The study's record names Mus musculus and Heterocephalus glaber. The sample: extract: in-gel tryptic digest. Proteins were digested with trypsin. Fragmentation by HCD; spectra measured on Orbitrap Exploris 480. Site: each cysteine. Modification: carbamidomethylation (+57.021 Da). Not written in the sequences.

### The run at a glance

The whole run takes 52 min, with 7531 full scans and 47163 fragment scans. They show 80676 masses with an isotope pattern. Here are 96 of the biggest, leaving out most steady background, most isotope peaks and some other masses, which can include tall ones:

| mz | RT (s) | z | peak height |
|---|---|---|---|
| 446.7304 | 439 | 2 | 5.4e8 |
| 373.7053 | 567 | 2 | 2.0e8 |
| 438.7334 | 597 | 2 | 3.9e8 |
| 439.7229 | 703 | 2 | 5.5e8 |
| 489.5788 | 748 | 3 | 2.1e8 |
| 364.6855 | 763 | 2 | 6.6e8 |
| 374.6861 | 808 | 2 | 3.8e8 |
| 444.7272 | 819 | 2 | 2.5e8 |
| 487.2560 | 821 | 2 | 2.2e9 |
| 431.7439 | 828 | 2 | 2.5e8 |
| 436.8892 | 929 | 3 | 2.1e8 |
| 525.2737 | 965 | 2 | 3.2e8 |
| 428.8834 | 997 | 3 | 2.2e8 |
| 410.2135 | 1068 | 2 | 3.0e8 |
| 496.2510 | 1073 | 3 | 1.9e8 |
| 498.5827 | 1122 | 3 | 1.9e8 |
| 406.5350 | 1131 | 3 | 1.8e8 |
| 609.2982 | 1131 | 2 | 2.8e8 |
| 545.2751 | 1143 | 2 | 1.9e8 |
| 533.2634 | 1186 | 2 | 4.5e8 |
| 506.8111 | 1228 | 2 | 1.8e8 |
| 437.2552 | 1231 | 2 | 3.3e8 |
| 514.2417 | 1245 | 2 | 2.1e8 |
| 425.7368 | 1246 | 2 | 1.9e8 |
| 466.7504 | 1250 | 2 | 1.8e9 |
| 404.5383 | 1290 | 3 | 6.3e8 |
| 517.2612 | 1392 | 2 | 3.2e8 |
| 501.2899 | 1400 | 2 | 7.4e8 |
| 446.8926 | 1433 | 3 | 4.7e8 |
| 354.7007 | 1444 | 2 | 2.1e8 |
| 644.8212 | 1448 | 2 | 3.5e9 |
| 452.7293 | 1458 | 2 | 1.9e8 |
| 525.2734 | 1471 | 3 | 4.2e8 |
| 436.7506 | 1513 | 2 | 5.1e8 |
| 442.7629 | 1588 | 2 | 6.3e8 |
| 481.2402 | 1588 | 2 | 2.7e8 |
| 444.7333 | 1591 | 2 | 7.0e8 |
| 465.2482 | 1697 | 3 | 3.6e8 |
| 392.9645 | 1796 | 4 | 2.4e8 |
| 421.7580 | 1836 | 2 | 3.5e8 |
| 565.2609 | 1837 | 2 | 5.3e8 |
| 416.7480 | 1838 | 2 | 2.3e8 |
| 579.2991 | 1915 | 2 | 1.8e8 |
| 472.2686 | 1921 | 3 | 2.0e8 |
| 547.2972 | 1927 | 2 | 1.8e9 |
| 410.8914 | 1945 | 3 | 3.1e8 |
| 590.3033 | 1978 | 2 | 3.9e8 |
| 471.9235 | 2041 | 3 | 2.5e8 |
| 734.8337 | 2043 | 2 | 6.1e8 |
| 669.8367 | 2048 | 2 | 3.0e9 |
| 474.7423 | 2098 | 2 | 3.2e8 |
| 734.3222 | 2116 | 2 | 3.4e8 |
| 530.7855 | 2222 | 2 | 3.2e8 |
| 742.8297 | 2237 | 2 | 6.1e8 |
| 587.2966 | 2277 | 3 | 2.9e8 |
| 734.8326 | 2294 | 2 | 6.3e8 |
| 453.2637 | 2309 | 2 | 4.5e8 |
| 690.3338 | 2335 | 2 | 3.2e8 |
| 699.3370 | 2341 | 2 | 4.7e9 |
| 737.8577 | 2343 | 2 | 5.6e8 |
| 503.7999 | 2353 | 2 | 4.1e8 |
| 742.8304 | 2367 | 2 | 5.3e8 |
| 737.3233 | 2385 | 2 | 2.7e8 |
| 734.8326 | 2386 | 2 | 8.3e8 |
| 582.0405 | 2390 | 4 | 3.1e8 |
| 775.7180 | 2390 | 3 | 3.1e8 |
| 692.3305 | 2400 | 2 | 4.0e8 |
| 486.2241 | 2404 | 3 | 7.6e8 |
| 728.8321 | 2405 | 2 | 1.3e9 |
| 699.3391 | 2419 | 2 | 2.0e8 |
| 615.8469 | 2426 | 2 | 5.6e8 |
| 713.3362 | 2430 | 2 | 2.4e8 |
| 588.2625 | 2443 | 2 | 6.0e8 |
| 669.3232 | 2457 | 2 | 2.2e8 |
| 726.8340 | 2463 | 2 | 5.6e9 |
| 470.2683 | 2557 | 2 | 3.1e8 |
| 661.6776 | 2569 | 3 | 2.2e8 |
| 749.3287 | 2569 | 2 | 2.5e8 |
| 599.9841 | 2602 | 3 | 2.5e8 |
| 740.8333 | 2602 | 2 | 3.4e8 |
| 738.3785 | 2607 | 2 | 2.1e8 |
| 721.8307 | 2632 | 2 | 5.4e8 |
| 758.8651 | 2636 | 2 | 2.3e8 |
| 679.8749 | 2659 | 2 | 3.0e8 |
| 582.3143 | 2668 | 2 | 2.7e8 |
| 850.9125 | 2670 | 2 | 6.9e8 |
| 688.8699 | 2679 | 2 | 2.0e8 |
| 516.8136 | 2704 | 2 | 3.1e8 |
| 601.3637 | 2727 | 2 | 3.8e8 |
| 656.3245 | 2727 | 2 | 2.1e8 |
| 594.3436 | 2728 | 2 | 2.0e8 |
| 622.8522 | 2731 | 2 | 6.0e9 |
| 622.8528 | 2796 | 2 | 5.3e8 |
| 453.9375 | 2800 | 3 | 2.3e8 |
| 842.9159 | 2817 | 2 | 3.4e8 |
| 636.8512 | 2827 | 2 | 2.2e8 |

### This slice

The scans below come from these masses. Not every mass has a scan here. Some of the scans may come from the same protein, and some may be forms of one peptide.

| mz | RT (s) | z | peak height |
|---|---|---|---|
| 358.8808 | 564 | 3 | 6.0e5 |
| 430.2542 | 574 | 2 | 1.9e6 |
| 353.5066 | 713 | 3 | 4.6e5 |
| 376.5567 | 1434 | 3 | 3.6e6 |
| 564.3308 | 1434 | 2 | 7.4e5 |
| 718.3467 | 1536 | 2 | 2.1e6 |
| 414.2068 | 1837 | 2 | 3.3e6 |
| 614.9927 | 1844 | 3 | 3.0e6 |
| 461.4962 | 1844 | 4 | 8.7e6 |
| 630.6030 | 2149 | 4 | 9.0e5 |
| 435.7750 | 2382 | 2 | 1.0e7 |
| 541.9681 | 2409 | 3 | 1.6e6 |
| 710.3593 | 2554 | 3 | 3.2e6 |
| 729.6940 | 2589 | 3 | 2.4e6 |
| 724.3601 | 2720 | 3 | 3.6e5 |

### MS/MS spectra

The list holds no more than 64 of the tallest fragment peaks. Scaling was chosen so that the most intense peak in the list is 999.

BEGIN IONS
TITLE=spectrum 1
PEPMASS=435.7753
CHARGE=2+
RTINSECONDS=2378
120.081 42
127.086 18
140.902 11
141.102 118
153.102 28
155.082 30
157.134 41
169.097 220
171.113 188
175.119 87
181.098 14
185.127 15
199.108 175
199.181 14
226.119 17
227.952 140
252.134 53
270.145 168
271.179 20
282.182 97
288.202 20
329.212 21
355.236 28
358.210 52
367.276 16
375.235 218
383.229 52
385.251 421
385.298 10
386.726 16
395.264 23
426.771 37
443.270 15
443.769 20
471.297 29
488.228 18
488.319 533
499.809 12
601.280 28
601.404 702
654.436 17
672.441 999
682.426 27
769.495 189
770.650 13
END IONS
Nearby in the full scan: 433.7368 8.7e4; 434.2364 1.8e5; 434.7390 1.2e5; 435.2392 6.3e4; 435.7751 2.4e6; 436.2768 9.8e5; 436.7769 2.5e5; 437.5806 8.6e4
Putative peptide: TPALISLR (0.99)
Protein: Aldo-keto reductase family 1 member C1 homolog isoform X1 (LOC101716553, A0AAX6PVJ8, Heterocephalus glaber)
Annotation:
672.441	y6
601.404	y5
488.319	y4
385.251	y7++
169.097	internal-PA
375.235	y3
769.495	y7
171.113	a2
199.108	b2
270.145	b3
141.102	internal-PA-CO
282.182	internal-PAL
175.119	y1
252.134	b3-H2O
358.210	y3-NH3
383.229	b4
157.134	internal-AL-CO
426.771	p-H2O++
471.297	y4-NH3
355.236	a4
395.264	internal-PALI
288.202	y2
271.179	y2-NH3
654.436	y6-H2O
185.127	internal-AL
181.098	b2-H2O

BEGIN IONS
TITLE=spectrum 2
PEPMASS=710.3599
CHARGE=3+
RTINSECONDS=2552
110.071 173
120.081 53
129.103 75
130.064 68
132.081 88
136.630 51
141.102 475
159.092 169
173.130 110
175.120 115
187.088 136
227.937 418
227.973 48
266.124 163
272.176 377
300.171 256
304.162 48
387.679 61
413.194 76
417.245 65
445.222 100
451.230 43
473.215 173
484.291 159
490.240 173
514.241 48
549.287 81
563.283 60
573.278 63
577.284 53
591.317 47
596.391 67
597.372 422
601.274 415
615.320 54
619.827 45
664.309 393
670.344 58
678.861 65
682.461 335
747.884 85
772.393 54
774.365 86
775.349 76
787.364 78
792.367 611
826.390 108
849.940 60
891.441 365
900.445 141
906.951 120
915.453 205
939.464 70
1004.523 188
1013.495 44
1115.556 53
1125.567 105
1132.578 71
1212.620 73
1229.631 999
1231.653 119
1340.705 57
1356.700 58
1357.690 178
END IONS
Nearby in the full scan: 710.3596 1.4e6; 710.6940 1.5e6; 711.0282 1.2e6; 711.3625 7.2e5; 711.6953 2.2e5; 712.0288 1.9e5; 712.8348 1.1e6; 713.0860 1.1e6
Putative peptide: LWSTFHQPQLVQSCLER (0.99)
Protein: Aldo-keto reductase family 1 member C1 homolog isoform X1 (LOC101716553, A0AAX6PVJ8, Heterocephalus glaber)
Annotation:
1229.631	y10
792.367	y6
664.309	y5
272.176	a2
891.441	y7
300.171	b2
915.453	y15++
1004.523	y8
1357.690	y11
490.240	b8-H2O++
473.215	internal-STFH
110.071	imm. H
159.092	imm. W
266.124	internal-HQ
900.445	b7
906.951	y15-NH3++
175.120	y1
1125.567	b9
774.365	y6-H2O
747.884	y12++
413.194	internal-FHQ
775.349	y6-NH3
1212.620	y10-NH3
1132.578	y9
417.245	y3
387.679	y6-H2O++
563.283	b9++
670.344	y11-H2O++
772.393	b6
615.320	y10++
577.284	y4
1115.556	y9-NH3
120.081	imm. F
304.162	y2
514.241	internal-TFHQ
619.827	b10++

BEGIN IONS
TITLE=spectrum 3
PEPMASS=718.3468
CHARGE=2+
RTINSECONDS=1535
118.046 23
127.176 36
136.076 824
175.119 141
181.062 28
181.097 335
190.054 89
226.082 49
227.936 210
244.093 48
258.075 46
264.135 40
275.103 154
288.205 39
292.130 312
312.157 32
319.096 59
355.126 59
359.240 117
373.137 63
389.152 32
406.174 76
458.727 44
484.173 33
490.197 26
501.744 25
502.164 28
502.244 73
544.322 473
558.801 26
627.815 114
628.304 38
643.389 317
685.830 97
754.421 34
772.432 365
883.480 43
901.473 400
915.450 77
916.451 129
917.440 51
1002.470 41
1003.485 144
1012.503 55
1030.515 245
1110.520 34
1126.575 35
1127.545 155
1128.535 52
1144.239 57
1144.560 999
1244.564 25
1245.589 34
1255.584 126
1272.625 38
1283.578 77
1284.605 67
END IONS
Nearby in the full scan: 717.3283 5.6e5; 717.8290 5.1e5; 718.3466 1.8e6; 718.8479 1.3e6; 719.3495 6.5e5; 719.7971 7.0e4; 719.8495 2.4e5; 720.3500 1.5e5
Putative peptide: YQNEEEVGQAIR (0.99)
Protein: Aldo-keto reductase family 1 member C1 homolog isoform X1 (LOC101716553, A0AAX6PVJ8, Heterocephalus glaber)
Annotation:
1144.560	y10
136.076	imm. Y
544.322	y5
901.473	y8
772.432	y7
643.389	y6
292.130	b2
1030.515	y9
1127.545	y10-NH3
275.103	b2-NH3
175.119	y1
1255.584	y11-NH3
359.240	y3
627.815	y11-H2O++
406.174	b3
373.137	internal-NEE
355.126	internal-NEE-H2O
1012.503	y9-H2O
226.082	internal-NE-H2O
244.093	internal-NE
264.135	a2
288.205	y2
1272.625	y11
628.304	y11-NH3++
754.421	y7-H2O
389.152	b3-NH3

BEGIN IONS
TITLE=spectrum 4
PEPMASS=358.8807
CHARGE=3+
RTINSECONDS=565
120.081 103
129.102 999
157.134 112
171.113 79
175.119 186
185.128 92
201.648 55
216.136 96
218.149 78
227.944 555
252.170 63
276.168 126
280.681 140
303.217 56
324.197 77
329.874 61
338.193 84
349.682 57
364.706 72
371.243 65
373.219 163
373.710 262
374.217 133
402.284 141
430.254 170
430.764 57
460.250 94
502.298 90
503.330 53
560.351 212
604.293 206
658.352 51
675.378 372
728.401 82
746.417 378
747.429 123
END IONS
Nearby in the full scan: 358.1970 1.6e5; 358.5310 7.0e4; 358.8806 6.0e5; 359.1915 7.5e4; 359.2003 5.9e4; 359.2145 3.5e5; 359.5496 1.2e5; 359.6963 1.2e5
Putative peptide: SKIADGTVKR (0.99)
Protein: Aldo-keto reductase family 1 member C1 homolog isoform X1 (LOC101716553, A0AAX6PVJ8, Heterocephalus glaber)
Annotation:
746.417	y7
675.378	y6
373.710	y7++
560.351	y5
175.119	y1
430.254	y8++
402.284	y3
280.681	y5++
157.134	internal-IA-CO
216.136	b2
185.128	internal-IA
338.193	y6++
728.401	y7-H2O
364.706	y7-H2O++
252.170	y4++
303.217	y2
201.648	y3++
503.330	y4
658.352	y6-NH3

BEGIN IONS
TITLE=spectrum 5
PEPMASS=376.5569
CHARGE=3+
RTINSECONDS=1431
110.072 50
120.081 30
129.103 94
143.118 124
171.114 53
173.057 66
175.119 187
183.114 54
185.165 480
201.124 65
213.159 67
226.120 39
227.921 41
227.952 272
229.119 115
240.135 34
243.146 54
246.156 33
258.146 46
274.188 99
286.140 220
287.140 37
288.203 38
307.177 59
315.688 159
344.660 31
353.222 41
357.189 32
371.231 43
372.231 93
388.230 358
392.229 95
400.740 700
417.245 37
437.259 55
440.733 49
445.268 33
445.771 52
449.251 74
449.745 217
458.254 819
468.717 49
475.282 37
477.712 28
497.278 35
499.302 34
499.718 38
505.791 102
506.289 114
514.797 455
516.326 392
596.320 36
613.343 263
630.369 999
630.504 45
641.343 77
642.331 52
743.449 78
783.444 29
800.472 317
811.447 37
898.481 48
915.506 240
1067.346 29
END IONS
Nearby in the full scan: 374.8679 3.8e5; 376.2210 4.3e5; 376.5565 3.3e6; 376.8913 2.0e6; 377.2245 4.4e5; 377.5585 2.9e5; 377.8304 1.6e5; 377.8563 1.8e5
Putative peptide: VLDGLNKNVR (0.99)
Protein: Aldo-keto reductase family 1 member C1 homolog isoform X1 (LOC101716553, A0AAX6PVJ8, Heterocephalus glaber)
Annotation:
630.369	y5
458.254	y8++
400.740	y7++
185.165	a2
514.797	y9++
516.326	y4
388.230	y3
800.472	y7
613.343	y5-NH3
915.506	y8
286.140	internal-LDG
449.745	y8-NH3++
175.119	y1
315.688	y5++
143.118	internal-GL-CO
229.119	internal-LD
506.289	y9-H2O++ M+1
505.791	y9-H2O++
274.188	y2
392.229	y7-NH3++
372.231	y6++
743.449	y6
449.251	y8-H2O++
213.159	b2
173.057	internal-DG
201.124	internal-LD-CO
307.177	y5-NH3++
243.146	internal-NK
171.114	internal-GL
898.481	y8-NH3
499.302	y4-NH3
357.189	internal-NKN
783.444	y7-NH3

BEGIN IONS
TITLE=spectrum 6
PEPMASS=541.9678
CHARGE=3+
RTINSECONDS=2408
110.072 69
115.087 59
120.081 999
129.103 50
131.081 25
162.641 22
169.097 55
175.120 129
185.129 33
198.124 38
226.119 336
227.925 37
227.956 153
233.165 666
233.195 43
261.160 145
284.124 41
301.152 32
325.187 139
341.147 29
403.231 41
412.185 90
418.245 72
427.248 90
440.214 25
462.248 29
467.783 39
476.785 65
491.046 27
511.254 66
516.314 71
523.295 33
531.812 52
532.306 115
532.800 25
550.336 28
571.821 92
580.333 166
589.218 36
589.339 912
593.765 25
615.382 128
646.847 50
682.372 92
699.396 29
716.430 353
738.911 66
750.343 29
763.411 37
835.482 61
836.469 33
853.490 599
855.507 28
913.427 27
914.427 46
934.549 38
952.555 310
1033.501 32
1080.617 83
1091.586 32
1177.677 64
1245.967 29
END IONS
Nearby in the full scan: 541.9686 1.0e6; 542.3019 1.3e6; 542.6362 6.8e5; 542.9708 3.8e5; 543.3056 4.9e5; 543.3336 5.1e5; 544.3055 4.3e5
Putative peptide: FLADPQVHTVLVER (0.99)
Protein: Dynein heavy chain, cytosolic (Dync1h1, A0AAX6NU41, Heterocephalus glaber)
Annotation:
120.081	imm. F
589.339	y10++
233.165	a2
853.490	y7
716.430	y6
226.119	internal-PQ
952.555	y8
580.333	y10-H2O++
261.160	b2
325.187	internal-PQV
175.120	y1
615.382	y5
532.306	y9-NH3++
682.372	y12++
412.185	internal-ADPQ
427.248	y7++
1080.617	y9
418.245	y7-H2O++
516.314	y4
110.072	imm. H
738.911	y13++
476.785	y8++
1177.677	y10
835.482	y7-H2O
531.812	y9-H2O++
646.847	y11++
284.124	internal-ADP
403.231	y3
467.783	y8-H2O++
198.124	internal-PQ-CO
934.549	y8-H2O
836.469	y7-NH3
185.129	internal-LA
341.147	internal-DPQ
462.248	internal-PQVH
699.396	y6-NH3
440.214	internal-DPQV

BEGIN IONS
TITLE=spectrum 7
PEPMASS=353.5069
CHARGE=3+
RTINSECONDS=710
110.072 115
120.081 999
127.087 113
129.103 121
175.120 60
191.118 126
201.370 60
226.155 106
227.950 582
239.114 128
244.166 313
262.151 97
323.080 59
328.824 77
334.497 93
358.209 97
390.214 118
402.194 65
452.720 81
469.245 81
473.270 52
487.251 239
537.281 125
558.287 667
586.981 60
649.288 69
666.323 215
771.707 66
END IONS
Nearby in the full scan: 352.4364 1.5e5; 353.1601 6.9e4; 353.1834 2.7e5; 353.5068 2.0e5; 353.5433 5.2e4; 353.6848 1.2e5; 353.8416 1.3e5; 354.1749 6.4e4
Putative peptide: GPTHEFQSR (0.99)
Protein: Alpha-2-macroglobulin (GW7_17301, G5BPM1, Heterocephalus glaber)
Annotation:
120.081	imm. F
666.323	y5
239.114	internal-TH
537.281	y4
390.214	y3
110.072	imm. H
127.087	a2
262.151	y2
334.497	y8+++
452.720	y7++
402.194	y6++
175.120	y1

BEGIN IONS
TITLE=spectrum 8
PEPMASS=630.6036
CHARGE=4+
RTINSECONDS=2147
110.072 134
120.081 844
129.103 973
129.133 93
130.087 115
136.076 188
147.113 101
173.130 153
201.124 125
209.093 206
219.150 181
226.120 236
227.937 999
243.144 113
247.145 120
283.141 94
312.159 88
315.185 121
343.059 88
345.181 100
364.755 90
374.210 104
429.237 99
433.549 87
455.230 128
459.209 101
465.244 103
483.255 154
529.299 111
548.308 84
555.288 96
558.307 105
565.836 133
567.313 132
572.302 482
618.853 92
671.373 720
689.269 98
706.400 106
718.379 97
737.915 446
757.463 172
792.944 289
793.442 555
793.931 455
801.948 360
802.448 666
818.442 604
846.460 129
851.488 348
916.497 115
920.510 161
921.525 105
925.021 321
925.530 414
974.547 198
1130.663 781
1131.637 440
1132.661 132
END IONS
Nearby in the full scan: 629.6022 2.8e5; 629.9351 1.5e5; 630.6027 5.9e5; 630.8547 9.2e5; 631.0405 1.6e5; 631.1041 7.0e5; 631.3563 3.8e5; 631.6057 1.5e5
Putative peptide: NKESLVFVQTDKPIYKPGQTVK (0.99)
Protein: Alpha-2-macroglobulin (GW7_17301, G5BPM1, Heterocephalus glaber)
Annotation:
129.103	y1-H2O
120.081	imm. F
1130.663	y10
671.373	b6
802.448	y21+++
818.442	b7
793.442	y14-NH3++
572.302	b5
737.915	y13++
925.530	y16++ M+1
801.948	y14++
851.488	y15++
925.021	y16++
792.944	y14-H2O++
226.120	b2-NH3
974.547	y17++
136.076	imm. Y
219.150	internal-VF-CO
757.463	y7
920.510	y8
483.255	internal-PGQTV
173.130	internal-SL-CO
565.836	y10++
201.124	internal-SL
315.185	y6++
247.145	internal-VF
916.497	y16-NH3++
130.087	y1-NH3
243.144	b2
374.210	internal-PIY
147.113	y1
429.237	internal-ESLV
555.288	b5-NH3
283.141	internal-PGQ

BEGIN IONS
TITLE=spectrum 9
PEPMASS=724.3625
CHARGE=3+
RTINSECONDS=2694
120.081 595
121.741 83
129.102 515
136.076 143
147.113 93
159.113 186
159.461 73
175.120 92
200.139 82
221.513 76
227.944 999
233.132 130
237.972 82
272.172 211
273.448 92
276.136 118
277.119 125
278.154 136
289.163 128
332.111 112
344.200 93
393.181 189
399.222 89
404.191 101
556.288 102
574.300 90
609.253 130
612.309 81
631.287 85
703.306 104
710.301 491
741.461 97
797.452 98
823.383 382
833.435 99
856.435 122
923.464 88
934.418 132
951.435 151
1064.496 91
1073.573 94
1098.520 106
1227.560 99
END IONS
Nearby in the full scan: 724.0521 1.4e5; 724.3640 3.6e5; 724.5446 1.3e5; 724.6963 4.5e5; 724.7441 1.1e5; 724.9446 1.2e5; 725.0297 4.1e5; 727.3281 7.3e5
Putative peptide: IKENIQAFEFQLTSEDMK (0.99)
Protein: Aldo-keto reductase family 1 member C1 homolog isoform X1 (LOC101716553, A0AAX6PVJ8, Heterocephalus glaber)
Annotation:
120.081	imm. F
129.102	y1-H2O
710.301	y6
823.383	y7
393.181	y3
951.435	y8
278.154	y2
934.418	y8-NH3
609.253	y5
332.111	internal-SED
1098.520	y9
1227.560	y10
797.452	b7
1073.573	b9
147.113	y1
399.222	b7++

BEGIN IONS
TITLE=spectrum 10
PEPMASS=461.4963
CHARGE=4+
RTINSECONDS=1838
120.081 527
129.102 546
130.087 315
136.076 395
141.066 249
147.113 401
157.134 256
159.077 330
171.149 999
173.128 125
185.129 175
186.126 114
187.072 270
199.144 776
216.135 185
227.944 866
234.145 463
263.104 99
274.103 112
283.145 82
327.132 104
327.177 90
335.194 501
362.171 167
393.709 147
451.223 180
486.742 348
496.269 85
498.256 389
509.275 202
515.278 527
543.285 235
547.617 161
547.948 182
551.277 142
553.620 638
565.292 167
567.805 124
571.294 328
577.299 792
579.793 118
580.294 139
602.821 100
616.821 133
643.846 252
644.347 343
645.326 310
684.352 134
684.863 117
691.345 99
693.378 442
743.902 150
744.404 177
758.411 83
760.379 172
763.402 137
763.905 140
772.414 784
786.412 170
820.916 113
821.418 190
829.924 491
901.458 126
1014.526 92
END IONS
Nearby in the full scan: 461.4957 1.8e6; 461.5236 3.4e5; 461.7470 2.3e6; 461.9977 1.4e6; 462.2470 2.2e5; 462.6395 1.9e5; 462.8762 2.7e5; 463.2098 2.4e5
Putative peptide: IADGTVKREDIFYTSK (0.99)
Protein: Aldo-keto reductase family 1 member C1 homolog isoform X1 (LOC101716553, A0AAX6PVJ8, Heterocephalus glaber)
Annotation:
577.299	y15+++
772.414	y13++
553.620	y14+++
129.102	y1-H2O
120.081	imm. F
515.278	y13+++
335.194	y3
829.924	y14++
234.145	y2
693.378	y11++
147.113	y1
136.076	imm. Y
498.256	y4
644.347	y10++ M+1
159.077	internal-GT
130.087	y1-NH3
645.326	y5
187.072	internal-AD
157.134	a2
643.846	y10++
141.066	internal-GT-H2O
543.285	b10++
821.418	y14-NH3++
216.135	y2-H2O
744.404	y12++ M+1
185.129	b2
743.902	y12++
763.905	y13-NH3++
580.294	y9++ M+1
763.402	y13-H2O++
579.793	y9++
684.863	y11-NH3++
820.916	y14-H2O++
274.103	internal-DGT
496.269	y12+++
758.411	y6

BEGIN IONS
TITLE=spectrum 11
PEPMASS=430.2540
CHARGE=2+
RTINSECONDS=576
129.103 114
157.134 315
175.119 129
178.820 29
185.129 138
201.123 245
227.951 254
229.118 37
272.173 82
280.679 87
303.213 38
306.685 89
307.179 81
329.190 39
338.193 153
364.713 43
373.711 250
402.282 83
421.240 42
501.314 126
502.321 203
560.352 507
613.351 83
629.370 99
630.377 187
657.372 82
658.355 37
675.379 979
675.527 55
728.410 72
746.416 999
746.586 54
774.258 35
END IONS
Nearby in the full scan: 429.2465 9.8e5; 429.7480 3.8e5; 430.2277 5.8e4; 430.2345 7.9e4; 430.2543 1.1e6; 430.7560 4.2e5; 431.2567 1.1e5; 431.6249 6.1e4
Compared with scan 4, the neutral mass is about 215.13 Da lighter. Recurring here: scan 4's y2, y3, y5, y5++, y6, y6++, y7 and y7++.
Putative peptide: IADGTVKR (0.99)
Protein: Aldo-keto reductase family 1 member C1 homolog isoform X1 (LOC101716553, A0AAX6PVJ8, Heterocephalus glaber)
Annotation:
746.416	y7
675.379	y6
560.352	y5
157.134	a2
373.711	y7++
201.123	internal-TV
338.193	y6++
185.129	b2
175.119	y1
280.679	y5++
402.282	y3
657.372	y6-H2O
728.410	y7-H2O
329.190	y6-H2O++
303.213	y2
658.355	y6-NH3

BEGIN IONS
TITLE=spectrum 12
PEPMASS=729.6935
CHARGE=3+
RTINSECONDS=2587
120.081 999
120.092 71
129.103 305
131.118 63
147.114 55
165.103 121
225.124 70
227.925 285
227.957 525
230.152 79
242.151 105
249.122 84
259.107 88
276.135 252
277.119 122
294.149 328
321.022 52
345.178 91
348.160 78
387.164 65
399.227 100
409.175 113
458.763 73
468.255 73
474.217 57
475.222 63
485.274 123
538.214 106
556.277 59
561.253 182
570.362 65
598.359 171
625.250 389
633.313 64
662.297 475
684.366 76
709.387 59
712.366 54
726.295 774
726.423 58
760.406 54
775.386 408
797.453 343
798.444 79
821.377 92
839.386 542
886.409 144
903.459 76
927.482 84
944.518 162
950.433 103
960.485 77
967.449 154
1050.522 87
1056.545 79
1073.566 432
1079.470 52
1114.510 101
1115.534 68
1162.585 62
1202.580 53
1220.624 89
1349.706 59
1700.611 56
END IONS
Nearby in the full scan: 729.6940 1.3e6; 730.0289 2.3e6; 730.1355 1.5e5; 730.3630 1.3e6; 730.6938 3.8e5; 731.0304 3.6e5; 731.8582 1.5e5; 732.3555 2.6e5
Against scan 9, this peptide measures about 15.99 Da heavier. Recurring here: scan 9's b7, b7++, b9 and y1. Shifted by that mass: scan 9's y2 to 294.149, y3 to 409.175, y5 to 625.250, y6 to 726.295, y7 to 839.386.
Putative peptide: IKENIQAFEFQLTSEDM[Oxidation]K (0.99)
Protein: Aldo-keto reductase family 1 member C1 homolog isoform X1 (LOC101716553, A0AAX6PVJ8, Heterocephalus glaber)
Annotation:
120.081	imm. F
726.295	y6
839.386	y7
662.297	y6-CH4SO
1073.566	b9
775.386	y7-CH4SO
625.250	y5
797.453	b7
294.149	y2
129.103	y1-H2O
276.135	internal-FQ
561.253	y5-CH4SO
598.359	b5
944.518	b8
967.449	y8
485.274	b4
277.119	y2-NH3
409.175	y3
538.214	y4
242.151	internal-IQ
1114.510	y9
399.227	b7++
821.377	y7-H2O
345.178	y3-CH4SO
1220.624	b10
927.482	b8-NH3
230.152	y2-CH4SO
1056.545	b9-NH3
570.362	a5
475.222	y8-H2O++
709.387	b6-NH3
726.423	b6
474.217	y4-CH4SO
147.114	y1

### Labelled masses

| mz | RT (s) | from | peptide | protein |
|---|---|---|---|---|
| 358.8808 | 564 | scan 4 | SKIADGTVKR | Aldo-keto reductase family 1 member C1 homolog isoform X1 (A0AAX6PVJ8) |
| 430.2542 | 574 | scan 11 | IADGTVKR | Aldo-keto reductase family 1 member C1 homolog isoform X1 (A0AAX6PVJ8) |
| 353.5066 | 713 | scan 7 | GPTHEFQSR | Alpha-2-macroglobulin (G5BPM1) |
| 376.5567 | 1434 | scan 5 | VLDGLNKNVR | Aldo-keto reductase family 1 member C1 homolog isoform X1 (A0AAX6PVJ8) |
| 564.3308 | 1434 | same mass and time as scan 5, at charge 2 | VLDGLNKNVR | Aldo-keto reductase family 1 member C1 homolog isoform X1 (A0AAX6PVJ8) |
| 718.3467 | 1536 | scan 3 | YQNEEEVGQAIR | Aldo-keto reductase family 1 member C1 homolog isoform X1 (A0AAX6PVJ8) |
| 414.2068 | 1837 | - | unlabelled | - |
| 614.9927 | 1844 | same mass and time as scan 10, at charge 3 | IADGTVKREDIFYTSK | Aldo-keto reductase family 1 member C1 homolog isoform X1 (A0AAX6PVJ8) |
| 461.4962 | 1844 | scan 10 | IADGTVKREDIFYTSK | Aldo-keto reductase family 1 member C1 homolog isoform X1 (A0AAX6PVJ8) |
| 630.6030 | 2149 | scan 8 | NKESLVFVQTDKPIYKPGQTVK | Alpha-2-macroglobulin (G5BPM1) |
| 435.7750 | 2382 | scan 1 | TPALISLR | Aldo-keto reductase family 1 member C1 homolog isoform X1 (A0AAX6PVJ8) |
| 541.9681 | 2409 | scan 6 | FLADPQVHTVLVER | Dync1h1 |
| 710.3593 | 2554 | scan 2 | LWSTFHQPQLVQSCLER | Aldo-keto reductase family 1 member C1 homolog isoform X1 (A0AAX6PVJ8) |
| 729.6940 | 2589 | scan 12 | IKENIQAFEFQLTSEDM[Oxidation]K | Aldo-keto reductase family 1 member C1 homolog isoform X1 (A0AAX6PVJ8) |
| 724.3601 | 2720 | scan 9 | IKENIQAFEFQLTSEDMK | Aldo-keto reductase family 1 member C1 homolog isoform X1 (A0AAX6PVJ8) |

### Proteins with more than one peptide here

- Scans 1, 2, 3, 4, 5, 9, 10, 11 and 12: 8 peptides of Aldo-keto reductase family 1 member C1 homolog isoform X1 (LOC101716553, A0AAX6PVJ8, Heterocephalus glaber). These scans cover residues 79-125, 275-282 and 301-328 of its 347 residues.
- Scans 7 and 8: 2 peptides of Alpha-2-macroglobulin (GW7_17301, G5BPM1, Heterocephalus glaber). These scans cover residues 109-117 and 124-145 of its 1595 residues.